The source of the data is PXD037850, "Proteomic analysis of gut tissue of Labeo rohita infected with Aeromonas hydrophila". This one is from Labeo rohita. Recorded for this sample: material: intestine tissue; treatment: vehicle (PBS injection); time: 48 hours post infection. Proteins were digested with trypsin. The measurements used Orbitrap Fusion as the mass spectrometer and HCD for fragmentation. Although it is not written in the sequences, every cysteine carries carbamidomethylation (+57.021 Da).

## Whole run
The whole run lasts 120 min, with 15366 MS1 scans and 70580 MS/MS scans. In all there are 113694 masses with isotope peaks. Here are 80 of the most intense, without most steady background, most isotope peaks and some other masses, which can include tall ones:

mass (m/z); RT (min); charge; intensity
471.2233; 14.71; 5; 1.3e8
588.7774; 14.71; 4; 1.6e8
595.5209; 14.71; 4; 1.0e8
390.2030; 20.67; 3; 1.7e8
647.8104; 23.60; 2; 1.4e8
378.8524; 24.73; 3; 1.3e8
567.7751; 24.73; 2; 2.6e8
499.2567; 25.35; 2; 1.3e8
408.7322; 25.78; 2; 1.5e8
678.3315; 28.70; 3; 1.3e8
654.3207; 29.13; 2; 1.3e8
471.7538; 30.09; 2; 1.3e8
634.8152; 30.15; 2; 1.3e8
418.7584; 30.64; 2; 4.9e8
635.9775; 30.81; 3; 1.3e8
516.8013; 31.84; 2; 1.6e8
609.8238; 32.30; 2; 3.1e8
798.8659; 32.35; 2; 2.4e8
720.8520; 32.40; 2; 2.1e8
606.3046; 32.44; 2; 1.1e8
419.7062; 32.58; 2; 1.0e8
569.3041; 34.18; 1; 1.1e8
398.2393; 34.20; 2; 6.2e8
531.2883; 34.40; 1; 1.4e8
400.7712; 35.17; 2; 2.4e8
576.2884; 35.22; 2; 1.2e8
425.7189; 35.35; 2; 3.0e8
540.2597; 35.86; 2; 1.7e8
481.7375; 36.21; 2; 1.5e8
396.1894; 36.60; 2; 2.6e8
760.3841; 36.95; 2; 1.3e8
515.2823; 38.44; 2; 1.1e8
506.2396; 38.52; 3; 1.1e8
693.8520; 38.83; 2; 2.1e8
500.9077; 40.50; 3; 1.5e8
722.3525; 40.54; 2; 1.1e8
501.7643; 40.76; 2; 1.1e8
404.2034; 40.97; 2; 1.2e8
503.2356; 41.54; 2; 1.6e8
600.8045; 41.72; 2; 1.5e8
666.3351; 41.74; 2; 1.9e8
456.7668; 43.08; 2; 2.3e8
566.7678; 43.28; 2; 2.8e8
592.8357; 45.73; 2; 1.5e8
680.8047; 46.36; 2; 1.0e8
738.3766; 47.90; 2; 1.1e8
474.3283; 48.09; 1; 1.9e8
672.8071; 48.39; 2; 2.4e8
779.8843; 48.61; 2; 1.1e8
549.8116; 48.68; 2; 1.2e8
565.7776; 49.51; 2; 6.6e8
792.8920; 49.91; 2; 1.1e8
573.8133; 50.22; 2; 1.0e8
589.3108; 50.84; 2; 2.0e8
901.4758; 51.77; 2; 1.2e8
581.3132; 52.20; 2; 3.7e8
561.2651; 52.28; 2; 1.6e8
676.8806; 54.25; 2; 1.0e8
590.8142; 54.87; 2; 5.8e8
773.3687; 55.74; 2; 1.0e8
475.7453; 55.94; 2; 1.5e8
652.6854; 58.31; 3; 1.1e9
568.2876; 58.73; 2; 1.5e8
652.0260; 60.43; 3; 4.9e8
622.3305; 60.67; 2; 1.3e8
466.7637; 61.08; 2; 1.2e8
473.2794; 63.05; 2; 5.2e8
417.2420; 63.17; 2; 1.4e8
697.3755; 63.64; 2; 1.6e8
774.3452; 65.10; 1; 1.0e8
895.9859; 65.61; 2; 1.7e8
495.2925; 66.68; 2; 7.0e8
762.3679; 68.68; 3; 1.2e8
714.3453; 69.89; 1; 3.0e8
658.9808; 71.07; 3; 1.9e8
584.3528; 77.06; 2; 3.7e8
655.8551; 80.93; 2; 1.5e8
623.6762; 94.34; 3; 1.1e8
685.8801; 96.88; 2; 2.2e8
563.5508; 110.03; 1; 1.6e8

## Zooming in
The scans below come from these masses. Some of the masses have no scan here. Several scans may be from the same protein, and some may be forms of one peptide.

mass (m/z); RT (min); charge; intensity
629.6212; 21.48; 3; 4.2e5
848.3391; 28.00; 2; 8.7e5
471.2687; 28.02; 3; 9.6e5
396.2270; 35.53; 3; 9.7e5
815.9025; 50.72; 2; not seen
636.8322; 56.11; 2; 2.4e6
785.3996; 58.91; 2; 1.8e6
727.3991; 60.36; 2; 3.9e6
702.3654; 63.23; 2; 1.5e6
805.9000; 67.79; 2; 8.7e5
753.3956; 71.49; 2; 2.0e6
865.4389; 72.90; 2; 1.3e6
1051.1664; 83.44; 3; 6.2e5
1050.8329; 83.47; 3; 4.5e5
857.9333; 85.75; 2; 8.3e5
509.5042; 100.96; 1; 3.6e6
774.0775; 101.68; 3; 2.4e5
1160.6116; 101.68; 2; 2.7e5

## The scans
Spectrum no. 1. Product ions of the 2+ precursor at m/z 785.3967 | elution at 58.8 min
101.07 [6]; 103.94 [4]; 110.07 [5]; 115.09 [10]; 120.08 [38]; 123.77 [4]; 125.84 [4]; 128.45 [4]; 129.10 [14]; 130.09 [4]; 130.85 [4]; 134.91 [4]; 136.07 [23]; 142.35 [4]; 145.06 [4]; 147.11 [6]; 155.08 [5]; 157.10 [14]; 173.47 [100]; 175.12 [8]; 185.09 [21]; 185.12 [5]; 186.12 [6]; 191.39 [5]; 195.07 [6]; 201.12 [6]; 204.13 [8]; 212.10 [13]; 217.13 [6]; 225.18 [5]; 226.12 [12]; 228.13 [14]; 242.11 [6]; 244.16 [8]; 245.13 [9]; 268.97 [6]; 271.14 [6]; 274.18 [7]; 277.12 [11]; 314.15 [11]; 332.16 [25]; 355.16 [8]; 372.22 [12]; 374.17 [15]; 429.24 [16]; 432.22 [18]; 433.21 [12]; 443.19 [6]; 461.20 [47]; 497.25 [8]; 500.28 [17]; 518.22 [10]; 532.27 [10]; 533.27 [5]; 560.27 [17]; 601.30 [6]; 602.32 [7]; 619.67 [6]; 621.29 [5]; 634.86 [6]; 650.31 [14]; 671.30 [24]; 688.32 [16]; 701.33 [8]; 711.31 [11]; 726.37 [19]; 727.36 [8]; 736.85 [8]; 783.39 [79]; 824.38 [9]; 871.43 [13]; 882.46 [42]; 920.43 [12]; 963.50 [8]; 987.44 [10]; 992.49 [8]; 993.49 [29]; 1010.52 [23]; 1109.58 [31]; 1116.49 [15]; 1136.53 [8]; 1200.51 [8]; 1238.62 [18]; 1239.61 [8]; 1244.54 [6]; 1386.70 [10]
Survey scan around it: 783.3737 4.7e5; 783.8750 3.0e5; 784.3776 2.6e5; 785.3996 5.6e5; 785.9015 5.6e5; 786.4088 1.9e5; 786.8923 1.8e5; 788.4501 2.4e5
Ion assignments:
101.07 immonium Q
120.08 immonium F
129.10 y1-H2O
130.09 y1-NH3
147.11 y1
155.08 int(GP)
157.10 a2
185.09 b2
217.13 int(PF-CO)
226.12 int(PQ)
228.13 int(VQ)
245.13 int(PF)
277.12 int(FE)
314.15 b3-H2O
332.16 b3
355.16 int(GPEA)
372.22 y3
374.17 int(PFE)
429.24 y4
433.21 a4
443.19 b4-H2O
461.20 b4
497.25 y10-NH3 2+
500.28 y5
532.27 a5
560.27 b5
601.30 int(PFEVQ)
671.30 b6-NH3
688.32 b6
726.37 y7
783.39 y8
882.46 y9
993.49 y10-NH3
1010.52 y10
1109.58 y11
1238.62 y12
Proposed sequence: SPFEVQVGPEAGPQK (prob. 0.99)

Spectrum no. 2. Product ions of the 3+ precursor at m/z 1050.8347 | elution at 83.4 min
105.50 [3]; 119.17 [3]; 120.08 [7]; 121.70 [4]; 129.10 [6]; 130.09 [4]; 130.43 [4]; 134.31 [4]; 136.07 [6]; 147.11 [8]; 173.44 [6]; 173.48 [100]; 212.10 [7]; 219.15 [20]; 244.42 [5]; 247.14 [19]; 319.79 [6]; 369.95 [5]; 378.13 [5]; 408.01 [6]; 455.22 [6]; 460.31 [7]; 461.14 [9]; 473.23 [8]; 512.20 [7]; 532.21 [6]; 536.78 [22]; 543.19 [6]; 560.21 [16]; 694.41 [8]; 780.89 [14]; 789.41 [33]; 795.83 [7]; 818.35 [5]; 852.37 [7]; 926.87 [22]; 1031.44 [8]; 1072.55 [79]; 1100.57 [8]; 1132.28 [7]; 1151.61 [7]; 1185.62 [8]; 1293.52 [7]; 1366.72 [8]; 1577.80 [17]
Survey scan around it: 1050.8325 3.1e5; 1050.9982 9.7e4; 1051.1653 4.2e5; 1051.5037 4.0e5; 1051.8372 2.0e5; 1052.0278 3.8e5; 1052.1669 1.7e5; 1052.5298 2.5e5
Ion assignments:
120.08 immonium F
129.10 y1-H2O
130.09 y1-NH3
147.11 y1
378.13 int(DFD)
460.31 y4
461.14 b4
512.20 int(PNAND)
536.78 y10 2+
543.19 b5-NH3
560.21 b5
795.83 b14 2+
926.87 b16 2+
1031.44 b18-NH3 2+
1072.55 y10
Proposed sequence: CDANVISDKEEDVDFDIIPNANDTITVK (prob. 0.90)

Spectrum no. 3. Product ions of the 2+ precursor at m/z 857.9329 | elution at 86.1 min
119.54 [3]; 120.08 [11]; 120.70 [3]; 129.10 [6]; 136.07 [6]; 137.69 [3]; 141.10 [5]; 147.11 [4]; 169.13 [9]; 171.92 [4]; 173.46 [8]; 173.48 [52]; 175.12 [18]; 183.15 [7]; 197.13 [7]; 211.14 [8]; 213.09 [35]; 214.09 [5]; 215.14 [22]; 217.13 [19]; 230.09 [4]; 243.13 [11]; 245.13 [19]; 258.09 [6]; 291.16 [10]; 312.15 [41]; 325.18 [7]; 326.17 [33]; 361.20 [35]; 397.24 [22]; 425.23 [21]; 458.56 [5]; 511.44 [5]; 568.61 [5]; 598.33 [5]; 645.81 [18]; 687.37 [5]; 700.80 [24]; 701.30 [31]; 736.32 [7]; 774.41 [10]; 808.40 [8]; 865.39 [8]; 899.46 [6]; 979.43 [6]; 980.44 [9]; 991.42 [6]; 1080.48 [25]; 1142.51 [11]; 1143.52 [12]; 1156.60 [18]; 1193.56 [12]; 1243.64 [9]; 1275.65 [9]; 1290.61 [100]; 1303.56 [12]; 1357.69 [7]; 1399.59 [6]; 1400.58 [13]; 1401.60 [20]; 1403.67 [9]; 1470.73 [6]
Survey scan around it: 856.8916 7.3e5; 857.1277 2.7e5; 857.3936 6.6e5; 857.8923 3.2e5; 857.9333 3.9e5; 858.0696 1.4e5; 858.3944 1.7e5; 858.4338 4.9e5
Ion assignments:
120.08 immonium F
169.13 a2
175.12 y1
183.15 int(LP-CO)
197.13 b2
211.14 int(LP)
213.09 int(PD)
215.14 int(IT)
312.15 b3
326.17 int(PDL)
361.20 y2
397.24 a4
425.23 b4
645.81 y10 2+
865.39 y6
979.43 y7
1080.48 y8
1193.56 y9
1290.61 y10
Proposed sequence: VPDLPITNFNQDWR (prob. 0.99)

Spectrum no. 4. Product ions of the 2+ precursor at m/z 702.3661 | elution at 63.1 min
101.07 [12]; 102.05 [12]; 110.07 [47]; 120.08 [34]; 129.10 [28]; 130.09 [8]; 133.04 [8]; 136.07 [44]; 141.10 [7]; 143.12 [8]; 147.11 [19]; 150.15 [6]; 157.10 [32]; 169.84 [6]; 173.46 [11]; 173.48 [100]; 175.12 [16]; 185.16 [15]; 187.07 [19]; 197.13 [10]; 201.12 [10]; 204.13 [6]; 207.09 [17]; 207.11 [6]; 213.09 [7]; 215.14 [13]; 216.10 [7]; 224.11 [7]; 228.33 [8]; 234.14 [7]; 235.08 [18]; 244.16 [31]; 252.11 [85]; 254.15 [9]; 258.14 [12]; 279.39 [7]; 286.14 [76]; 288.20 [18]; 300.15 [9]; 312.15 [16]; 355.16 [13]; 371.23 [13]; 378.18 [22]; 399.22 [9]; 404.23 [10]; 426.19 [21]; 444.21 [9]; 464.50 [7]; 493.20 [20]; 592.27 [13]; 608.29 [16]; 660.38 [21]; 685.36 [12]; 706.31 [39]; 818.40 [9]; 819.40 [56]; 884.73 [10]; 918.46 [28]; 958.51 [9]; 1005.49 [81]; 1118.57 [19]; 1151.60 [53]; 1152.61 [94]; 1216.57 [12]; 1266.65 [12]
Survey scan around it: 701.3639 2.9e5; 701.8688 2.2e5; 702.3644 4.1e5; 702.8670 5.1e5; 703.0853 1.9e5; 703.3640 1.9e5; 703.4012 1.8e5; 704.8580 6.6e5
Ion assignments:
102.05 immonium E
129.10 a2
130.09 y1-NH3
133.04 immonium C(cam)
147.11 y1
157.10 b2
201.12 y2-NH3
258.14 a3
286.14 b3
300.15 int(GEI)
371.23 a4
378.18 y3
399.22 b4
493.20 y4
592.27 y5
706.31 y6
819.40 y7
918.46 y8
1005.49 y9
1118.57 y10
Proposed sequence: VGEISVLNVDCAK (prob. 0.99)

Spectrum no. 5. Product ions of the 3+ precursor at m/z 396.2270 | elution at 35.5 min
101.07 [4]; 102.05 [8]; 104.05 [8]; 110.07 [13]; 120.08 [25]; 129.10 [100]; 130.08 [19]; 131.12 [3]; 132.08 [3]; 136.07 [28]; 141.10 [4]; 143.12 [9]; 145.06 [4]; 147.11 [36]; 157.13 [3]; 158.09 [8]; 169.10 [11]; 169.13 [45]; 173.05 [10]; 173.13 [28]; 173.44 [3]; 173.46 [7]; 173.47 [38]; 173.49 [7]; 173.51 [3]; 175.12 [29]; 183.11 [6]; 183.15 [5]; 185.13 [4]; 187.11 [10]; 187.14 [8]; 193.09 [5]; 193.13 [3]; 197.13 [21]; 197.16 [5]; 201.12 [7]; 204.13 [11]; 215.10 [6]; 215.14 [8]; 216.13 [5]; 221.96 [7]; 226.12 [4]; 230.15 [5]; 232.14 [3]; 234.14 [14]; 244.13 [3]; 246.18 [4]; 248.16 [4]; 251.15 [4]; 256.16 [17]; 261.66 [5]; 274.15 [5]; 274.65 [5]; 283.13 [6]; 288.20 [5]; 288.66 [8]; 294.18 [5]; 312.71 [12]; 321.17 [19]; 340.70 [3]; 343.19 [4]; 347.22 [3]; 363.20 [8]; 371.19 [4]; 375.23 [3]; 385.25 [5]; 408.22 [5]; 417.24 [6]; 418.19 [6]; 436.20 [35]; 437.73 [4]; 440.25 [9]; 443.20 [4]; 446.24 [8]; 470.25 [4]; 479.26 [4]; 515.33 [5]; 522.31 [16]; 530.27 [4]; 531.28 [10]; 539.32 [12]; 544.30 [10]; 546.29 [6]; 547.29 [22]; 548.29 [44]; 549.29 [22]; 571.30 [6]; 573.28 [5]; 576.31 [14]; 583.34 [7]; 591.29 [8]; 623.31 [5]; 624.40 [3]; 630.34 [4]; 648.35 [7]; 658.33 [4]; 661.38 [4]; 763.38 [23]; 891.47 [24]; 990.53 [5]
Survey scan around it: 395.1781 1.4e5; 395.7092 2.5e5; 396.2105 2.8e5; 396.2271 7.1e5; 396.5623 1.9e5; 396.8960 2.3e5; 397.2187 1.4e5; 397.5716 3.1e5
Ion assignments:
129.10 y1-H2O
130.08 y1-NH3
147.11 y1
169.13 a2
197.13 b2
204.13 b4-NH3 2+
216.13 y2-H2O
234.14 y2
321.17 y3
343.19 int(VKD)
363.20 y10 3+
418.19 y4-H2O
436.20 y4
437.73 y8-NH3 2+
440.25 int(PVKD)
446.24 y8 2+
531.28 y5-H2O
539.32 b5
544.30 y10 2+
549.29 y5
630.34 y6-H2O
648.35 y6
763.38 y7
891.47 y8
990.53 y9
Proposed sequence: VPVKDVIDSSK (prob. 0.99)

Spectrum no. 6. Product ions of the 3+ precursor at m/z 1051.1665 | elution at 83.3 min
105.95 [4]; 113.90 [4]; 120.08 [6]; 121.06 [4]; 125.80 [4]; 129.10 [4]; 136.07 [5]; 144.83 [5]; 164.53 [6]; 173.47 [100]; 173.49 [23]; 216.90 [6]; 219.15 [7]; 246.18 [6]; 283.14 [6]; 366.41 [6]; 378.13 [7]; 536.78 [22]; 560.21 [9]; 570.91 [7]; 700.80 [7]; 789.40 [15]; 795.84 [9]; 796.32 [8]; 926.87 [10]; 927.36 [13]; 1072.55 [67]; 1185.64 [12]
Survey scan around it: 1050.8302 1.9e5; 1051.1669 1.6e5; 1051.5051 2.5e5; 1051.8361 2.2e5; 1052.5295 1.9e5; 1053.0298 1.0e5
Ion assignments:
120.08 immonium F
129.10 y1-H2O
246.18 y2
283.14 int(PNA)
378.13 int(DFD)
536.78 y10 2+
560.21 b5
926.87 b16 2+
1072.55 y10
1185.64 y11
Proposed sequence: CDANVISDKEEDVDFDIIPNANDTITVK selected as M+1 (prob. 0.60); or something unlisted (prob. 0.40)

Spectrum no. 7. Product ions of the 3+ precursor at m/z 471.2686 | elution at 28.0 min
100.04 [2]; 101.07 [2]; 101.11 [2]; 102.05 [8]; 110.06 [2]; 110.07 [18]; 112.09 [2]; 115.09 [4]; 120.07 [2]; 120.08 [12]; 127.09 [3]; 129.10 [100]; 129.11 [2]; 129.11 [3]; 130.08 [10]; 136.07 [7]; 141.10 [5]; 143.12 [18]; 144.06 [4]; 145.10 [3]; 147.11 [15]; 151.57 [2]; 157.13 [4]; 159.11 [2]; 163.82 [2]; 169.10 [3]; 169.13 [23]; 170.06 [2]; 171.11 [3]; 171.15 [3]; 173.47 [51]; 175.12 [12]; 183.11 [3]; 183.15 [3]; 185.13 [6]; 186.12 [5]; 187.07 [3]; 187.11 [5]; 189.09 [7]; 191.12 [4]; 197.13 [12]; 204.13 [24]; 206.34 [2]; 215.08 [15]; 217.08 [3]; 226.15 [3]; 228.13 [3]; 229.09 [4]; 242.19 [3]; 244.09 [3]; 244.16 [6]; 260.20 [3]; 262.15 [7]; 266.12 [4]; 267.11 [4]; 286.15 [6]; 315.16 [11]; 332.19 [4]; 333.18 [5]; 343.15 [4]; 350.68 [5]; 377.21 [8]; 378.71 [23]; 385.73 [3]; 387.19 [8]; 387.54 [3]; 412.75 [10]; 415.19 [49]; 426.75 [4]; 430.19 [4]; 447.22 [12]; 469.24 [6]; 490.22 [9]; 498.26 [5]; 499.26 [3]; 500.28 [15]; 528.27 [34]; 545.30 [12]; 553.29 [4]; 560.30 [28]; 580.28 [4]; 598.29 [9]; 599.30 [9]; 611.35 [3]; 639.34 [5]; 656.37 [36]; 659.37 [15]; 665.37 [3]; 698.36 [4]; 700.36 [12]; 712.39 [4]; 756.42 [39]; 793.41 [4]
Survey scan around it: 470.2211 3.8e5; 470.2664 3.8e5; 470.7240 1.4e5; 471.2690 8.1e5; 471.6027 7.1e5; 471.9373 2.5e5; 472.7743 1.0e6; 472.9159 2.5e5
Ion assignments:
101.11 immonium K
102.05 immonium E
112.09 immonium R-NH3
129.10 y1-H2O
129.11 a1
130.08 y1-NH3
147.11 y1
186.12 y2-H2O
187.11 y2-NH3
204.13 y2
286.15 b2
315.16 y3-H2O
333.18 y3
378.71 y7 2+
387.19 a3
415.19 b3
426.75 b7 2+
430.19 y4-NH3
447.22 y4
500.28 a4
528.27 b4
560.30 y5
639.34 b5-NH3
656.37 b5
659.37 y6
756.42 y7
Proposed sequence: REEIKPVLNEGK (prob. 0.99)

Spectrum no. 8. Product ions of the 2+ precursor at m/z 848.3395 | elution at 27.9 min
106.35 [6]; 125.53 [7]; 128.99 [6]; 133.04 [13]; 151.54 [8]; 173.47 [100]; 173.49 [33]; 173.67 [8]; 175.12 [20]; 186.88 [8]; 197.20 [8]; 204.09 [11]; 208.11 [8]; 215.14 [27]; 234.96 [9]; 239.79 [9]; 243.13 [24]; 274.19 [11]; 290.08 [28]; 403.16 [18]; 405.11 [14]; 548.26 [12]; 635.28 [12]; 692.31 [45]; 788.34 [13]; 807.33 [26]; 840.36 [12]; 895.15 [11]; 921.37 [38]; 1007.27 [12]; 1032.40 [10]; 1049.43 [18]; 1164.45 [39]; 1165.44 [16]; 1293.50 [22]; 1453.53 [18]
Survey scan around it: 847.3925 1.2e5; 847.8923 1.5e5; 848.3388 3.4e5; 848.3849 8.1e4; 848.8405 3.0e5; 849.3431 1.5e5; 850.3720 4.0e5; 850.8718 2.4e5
Ion assignments:
133.04 immonium C(cam)
175.12 y1
215.14 a2
243.13 b2
274.19 y2
290.08 int(EC)
403.16 b3
405.11 int(CED)
548.26 y4
635.28 y5
692.31 y6
807.33 y7
921.37 y8
1032.40 y9-NH3
1049.43 y9
1164.45 y10
1293.50 y11
1453.53 y12
Proposed sequence: IECEDQNDGSCNVR (prob. 0.99)

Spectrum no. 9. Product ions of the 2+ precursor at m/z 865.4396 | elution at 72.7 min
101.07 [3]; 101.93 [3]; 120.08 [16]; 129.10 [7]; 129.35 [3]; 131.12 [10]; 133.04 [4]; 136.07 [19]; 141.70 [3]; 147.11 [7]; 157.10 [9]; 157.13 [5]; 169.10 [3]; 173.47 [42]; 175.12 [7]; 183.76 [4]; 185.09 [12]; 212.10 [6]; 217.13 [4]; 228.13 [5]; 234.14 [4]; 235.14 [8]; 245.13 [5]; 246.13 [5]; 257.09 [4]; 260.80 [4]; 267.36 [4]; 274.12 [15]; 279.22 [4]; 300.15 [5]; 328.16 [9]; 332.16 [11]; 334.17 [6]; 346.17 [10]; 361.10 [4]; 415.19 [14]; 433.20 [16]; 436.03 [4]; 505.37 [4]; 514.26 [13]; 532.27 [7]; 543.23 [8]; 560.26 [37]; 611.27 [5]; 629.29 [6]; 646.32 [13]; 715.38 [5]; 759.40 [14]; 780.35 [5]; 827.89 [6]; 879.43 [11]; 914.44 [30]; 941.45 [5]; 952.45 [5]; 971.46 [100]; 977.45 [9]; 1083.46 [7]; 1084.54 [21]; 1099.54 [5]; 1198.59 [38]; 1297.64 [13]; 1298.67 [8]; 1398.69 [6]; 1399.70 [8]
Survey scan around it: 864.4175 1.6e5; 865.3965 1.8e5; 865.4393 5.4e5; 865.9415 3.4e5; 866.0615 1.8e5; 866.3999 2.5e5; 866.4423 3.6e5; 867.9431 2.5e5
Ion assignments:
120.08 immonium F
133.04 immonium C(cam)
157.10 a2
169.10 int(PA)
175.12 y1
185.09 b2
217.13 int(PF-CO)
228.13 int(NI)
245.13 int(PF)
328.16 int(PFT-H2O)
332.16 b3
346.17 int(PFT)
415.19 b4-H2O
433.20 b4
514.26 b5-H2O
532.27 b5
543.23 y5-NH3
560.26 y5
646.32 b6
759.40 b7
914.44 y9
971.46 y10
1084.54 y11
1198.59 y12
1297.64 y13
1398.69 y14
1399.70 y14 isotope
Proposed sequence: SPFTVNIGPASVPGACR (prob. 0.99)

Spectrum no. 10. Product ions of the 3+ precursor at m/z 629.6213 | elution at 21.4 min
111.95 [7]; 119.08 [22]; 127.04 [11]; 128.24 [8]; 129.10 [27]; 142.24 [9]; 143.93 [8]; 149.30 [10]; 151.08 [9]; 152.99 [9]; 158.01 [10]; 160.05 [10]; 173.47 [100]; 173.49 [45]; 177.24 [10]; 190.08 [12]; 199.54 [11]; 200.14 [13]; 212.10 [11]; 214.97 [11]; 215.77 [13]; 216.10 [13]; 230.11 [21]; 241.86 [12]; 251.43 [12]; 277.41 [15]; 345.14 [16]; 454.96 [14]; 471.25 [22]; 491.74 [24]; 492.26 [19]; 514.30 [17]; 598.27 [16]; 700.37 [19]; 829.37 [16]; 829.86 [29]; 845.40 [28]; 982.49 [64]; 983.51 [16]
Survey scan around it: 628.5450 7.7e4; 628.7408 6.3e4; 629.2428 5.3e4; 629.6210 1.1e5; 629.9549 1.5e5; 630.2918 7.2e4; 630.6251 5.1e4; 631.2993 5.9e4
Ion assignments:
129.10 y1-H2O
212.10 b2-H2O
230.11 b2
345.14 b3
491.74 y9 2+
514.30 y4
700.37 y6
829.37 y15 2+
982.49 y9
Proposed sequence: TQDESSQEPNAADNRPK (prob. 0.90)

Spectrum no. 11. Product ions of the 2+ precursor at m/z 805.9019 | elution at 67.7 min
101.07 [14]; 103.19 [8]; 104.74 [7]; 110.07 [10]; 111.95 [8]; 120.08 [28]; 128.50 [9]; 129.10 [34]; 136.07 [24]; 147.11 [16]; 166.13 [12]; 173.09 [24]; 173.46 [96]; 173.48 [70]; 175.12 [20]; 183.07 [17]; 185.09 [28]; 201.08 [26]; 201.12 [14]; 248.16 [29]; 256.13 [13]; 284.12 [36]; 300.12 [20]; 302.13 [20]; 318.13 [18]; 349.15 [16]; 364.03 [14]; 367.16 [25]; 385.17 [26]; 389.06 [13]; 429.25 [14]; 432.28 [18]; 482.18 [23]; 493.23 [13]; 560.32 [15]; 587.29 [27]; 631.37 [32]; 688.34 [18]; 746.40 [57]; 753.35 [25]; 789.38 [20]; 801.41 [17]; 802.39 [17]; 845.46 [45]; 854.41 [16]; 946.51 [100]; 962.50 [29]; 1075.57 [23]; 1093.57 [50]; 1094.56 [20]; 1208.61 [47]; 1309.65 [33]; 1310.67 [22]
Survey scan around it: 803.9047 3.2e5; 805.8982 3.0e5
Ion assignments:
101.07 immonium Q
120.08 immonium F
129.10 y1-H2O
147.11 y1
173.09 a2
183.07 b2-H2O
201.08 b2
201.12 int(TV)
248.16 y2
284.12 b3-H2O
300.12 int(TTD-H2O)
302.13 b3
318.13 int(TTD)
385.17 b4-H2O
432.28 y4
631.37 y6
746.40 y7
845.46 y8
946.51 y9
1075.57 y10-H2O
1093.57 y10
1208.61 y11
1309.65 y12
Proposed sequence: EATTDFTVDAQALTK (prob. 0.99)

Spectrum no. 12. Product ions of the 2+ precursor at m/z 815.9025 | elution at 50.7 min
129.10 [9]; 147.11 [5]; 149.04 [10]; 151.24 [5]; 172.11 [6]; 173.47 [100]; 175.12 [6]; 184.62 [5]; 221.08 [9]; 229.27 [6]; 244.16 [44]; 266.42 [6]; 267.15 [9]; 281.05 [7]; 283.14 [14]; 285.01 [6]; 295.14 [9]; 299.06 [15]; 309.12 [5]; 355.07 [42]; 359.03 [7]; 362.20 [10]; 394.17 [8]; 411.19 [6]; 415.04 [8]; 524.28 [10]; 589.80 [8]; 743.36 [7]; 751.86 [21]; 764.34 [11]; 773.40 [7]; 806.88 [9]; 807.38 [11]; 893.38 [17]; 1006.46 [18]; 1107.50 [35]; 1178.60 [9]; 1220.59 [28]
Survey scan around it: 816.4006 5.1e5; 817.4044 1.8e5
Ion assignments:
129.10 y1-H2O
147.11 y1
283.14 b4
362.20 y4
394.17 b5-NH3
411.19 b5
524.28 b6
751.86 y15 2+
764.34 y8
806.88 prec-H2O 2+
807.38 prec-NH3 2+
893.38 y9
1006.46 y10
1107.50 y11
1220.59 y12
Proposed sequence: AGPGQLTLEAESDSGAK (prob. 0.99)

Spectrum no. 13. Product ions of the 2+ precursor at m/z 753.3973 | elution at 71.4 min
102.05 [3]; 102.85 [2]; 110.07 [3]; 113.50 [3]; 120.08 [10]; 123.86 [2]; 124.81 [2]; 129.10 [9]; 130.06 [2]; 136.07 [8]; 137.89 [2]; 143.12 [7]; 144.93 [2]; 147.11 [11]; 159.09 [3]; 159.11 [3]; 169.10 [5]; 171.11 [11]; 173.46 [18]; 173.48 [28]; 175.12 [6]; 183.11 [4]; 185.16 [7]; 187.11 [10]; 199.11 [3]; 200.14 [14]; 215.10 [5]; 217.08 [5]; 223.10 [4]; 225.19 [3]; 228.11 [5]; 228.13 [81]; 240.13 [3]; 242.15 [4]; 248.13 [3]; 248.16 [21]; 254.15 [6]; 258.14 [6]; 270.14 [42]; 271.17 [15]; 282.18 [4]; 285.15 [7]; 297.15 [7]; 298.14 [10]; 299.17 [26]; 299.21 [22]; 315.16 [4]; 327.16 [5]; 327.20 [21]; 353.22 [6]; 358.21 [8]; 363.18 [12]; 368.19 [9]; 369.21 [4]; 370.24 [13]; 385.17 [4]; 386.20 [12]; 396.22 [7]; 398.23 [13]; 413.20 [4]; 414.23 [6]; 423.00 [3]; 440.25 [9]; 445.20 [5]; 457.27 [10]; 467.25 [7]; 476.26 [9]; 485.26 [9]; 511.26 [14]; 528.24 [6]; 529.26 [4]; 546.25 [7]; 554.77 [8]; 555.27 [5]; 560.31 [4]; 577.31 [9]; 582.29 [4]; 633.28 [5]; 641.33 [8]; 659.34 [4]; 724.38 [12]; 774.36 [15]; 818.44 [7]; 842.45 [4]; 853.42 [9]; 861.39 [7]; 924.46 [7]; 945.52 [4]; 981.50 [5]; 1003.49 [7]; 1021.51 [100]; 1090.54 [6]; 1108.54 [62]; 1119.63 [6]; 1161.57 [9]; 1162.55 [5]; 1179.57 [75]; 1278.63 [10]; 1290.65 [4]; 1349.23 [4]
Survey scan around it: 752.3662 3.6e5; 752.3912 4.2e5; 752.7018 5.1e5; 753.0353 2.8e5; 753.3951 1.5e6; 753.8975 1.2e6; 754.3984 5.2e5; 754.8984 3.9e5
Ion assignments:
102.05 immonium E
120.08 immonium F
129.10 y1-H2O
143.12 int(GL-CO)
147.11 y1
169.10 int(PA)
171.11 int(GL)
200.14 a3
217.08 int(DT)
228.13 b3
240.13 int(VAS-H2O)
248.16 y2
258.14 int(VAS)
298.14 int(PAE)
299.21 a4
327.16 int(ASPA)
327.20 b4
363.18 y3
370.24 a5
385.17 int(SPAE)
398.23 b5
445.20 int(PAEF)
467.25 b6-H2O
476.26 y4
511.26 y9 2+
546.25 int(PAEFT)
554.77 y10 2+
577.31 y5
659.34 int(PAEFTI)
724.38 y6
853.42 y7
924.46 y8
1003.49 y9-H2O
1021.51 y9
1090.54 y10-H2O
1108.54 y10
1161.57 y11-H2O
1162.55 y11-NH3
1179.57 y11
1278.63 y12
Proposed sequence: GGLVASPAEFTIDTK (prob. 0.99)

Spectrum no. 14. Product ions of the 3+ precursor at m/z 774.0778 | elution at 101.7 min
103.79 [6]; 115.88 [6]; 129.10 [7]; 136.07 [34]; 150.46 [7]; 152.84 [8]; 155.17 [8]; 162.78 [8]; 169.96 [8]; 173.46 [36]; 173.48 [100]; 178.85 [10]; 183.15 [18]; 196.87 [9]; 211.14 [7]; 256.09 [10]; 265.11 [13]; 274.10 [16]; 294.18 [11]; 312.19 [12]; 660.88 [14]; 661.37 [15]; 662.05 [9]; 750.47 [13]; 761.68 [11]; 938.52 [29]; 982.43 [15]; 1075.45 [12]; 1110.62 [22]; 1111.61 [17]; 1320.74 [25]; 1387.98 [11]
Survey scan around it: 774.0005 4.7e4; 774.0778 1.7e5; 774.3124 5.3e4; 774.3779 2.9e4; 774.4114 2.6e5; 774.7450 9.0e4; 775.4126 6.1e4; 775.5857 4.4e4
Ion assignments:
129.10 y1-H2O
136.07 immonium Y
256.09 b3-H2O
274.10 b3
294.18 int(PLT-H2O)
312.19 int(PLT)
660.88 y12 2+
750.47 y6
938.52 y8
982.43 b9-H2O
1110.62 y10
1320.74 y12
Proposed sequence: DGTYTVTYVPLTAGMYTLLLK (prob. 0.90)

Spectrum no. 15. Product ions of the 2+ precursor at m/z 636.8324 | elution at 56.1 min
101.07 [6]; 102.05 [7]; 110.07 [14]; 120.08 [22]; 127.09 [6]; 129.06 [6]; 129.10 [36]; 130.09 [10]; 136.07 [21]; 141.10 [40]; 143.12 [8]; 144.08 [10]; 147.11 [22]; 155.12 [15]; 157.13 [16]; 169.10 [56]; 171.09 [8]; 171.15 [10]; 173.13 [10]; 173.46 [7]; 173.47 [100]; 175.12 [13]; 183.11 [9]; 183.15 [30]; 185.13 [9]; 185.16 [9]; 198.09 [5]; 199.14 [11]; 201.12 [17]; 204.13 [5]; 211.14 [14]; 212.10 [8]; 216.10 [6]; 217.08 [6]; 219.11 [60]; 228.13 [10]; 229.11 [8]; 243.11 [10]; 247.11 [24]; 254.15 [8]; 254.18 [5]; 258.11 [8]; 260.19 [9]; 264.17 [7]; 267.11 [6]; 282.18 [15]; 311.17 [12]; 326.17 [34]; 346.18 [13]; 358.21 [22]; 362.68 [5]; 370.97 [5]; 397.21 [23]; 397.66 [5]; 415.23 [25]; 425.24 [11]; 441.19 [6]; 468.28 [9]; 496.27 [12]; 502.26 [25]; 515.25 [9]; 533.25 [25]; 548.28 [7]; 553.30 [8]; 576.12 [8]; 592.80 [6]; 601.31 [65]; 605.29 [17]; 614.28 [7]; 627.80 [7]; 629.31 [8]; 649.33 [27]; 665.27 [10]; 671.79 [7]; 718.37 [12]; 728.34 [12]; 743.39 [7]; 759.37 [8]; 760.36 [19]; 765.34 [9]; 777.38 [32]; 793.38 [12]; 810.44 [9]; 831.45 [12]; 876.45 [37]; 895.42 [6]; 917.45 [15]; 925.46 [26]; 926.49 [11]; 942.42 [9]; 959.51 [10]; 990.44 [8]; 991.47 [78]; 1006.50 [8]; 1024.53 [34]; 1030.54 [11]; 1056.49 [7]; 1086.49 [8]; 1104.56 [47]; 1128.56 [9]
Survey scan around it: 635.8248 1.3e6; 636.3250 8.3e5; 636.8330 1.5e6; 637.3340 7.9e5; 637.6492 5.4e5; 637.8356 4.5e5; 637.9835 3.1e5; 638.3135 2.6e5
Ion assignments:
101.07 immonium Q
120.08 immonium F
129.10 y1-H2O
130.09 y1-NH3
141.10 a2
147.11 y1
169.10 b2
254.18 a3
264.17 b3-H2O
282.18 b3
326.17 int(PLD)
358.21 y3
397.21 b4
415.23 y4
425.24 int(PLDV)
496.27 b5
502.26 y5
592.80 y11-NH3 2+
601.31 y11 2+
649.33 y6
759.37 y7-H2O
760.36 y7-NH3
777.38 y7
876.45 y8
991.47 y9
1104.56 y10
Proposed sequence: APLDVQFSGPNK (prob. 0.99)

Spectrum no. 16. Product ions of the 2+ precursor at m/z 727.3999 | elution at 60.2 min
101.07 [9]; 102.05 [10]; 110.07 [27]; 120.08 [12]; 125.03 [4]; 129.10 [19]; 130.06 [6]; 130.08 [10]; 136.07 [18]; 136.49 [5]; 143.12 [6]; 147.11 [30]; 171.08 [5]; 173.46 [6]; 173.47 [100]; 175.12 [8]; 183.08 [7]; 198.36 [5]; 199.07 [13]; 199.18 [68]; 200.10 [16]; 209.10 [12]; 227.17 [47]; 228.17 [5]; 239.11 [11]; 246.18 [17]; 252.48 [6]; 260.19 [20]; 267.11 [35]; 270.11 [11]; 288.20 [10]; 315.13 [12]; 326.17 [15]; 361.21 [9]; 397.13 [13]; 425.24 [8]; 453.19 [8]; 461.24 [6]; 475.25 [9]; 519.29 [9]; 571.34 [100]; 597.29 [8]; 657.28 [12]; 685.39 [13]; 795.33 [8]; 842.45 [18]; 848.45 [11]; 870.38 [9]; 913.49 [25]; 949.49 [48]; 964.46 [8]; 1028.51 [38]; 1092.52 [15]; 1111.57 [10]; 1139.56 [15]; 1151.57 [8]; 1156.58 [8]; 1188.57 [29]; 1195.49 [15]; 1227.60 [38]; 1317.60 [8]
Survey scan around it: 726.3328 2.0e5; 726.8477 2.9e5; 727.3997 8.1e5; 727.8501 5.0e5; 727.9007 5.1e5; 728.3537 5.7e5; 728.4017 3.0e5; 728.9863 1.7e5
Ion assignments:
101.07 immonium Q
129.10 y1-H2O
130.08 y1-NH3
147.11 y1
199.18 a2
227.17 b2
246.18 y2
315.13 int(AQD)
326.17 int(PID)
361.21 y3
425.24 int(VPID)
571.34 y5
842.45 y8
913.49 y9
1028.51 y10
1139.56 y11-NH3
1156.58 y11
1227.60 y12
Proposed sequence: IIAQDADGVPIDVK (prob. 0.99)

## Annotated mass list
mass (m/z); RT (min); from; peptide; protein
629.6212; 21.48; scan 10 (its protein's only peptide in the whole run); TQDESSQEPNAADNRPK; O-acetyl-ADP-ribose deacetylase MACROD2-like protein (A0A498LQ89) (rests on one peptide)
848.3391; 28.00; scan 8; IECEDQNDGSCNVR; Filamin-B (A0ABQ8M7X5)
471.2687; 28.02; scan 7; REEIKPVLNEGK; Filamin-B (A0ABQ8M7X5)
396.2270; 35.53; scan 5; VPVKDVIDSSK; Filamin-B (A0ABQ8M7X5)
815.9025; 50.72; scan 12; AGPGQLTLEAESDSGAK; Filamin-B (A0ABQ8M7X5)
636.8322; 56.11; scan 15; APLDVQFSGPNK; Filamin-B (A0ABQ8M7X5)
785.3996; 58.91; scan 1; SPFEVQVGPEAGPQK; Filamin-B (A0ABQ8M7X5)
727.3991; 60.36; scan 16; IIAQDADGVPIDVK; Filamin-B (A0ABQ8M7X5)
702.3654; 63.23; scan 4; VGEISVLNVDCAK; Filamin-B (A0ABQ8M7X5)
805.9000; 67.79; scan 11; EATTDFTVDAQALTK; Filamin-B (A0ABQ8M7X5)
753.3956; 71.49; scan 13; GGLVASPAEFTIDTK; Filamin-B (A0ABQ8M7X5)
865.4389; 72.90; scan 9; SPFTVNIGPASVPGACR; Filamin-B (A0ABQ8M7X5)
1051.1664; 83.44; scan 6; CDANVISDKEEDVDFDIIPNANDTITVK selected as M+1 (uncertain); Filamin-B (A0ABQ8M7X5), if the peptide is right
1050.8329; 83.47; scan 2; CDANVISDKEEDVDFDIIPNANDTITVK; Filamin-B (A0ABQ8M7X5)
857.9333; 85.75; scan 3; VPDLPITNFNQDWR; Filamin-B (A0ABQ8M7X5)
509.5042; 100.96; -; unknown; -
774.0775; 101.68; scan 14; DGTYTVTYVPLTAGMYTLLLK; Filamin-B (A0ABQ8M7X5)
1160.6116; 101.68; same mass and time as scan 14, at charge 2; DGTYTVTYVPLTAGMYTLLLK; Filamin-B (A0ABQ8M7X5)

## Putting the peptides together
- Scans 1, 2, 3, 4, 5, 7, 8, 9, 11, 12, 13, 14, 15 and 16: 14 peptides of Filamin-B (H4Q32_023159, A0ABQ8M7X5). These scans cover residues 108-121, 255-266, 389-405, 486-500, 543-556, 631-644, 732-759, 827-838, 1001-1015, 1097-1126, 1136-1156, 1195-1209 and 1356-1366 of its 2501 residues. Scan 6 may belong here too.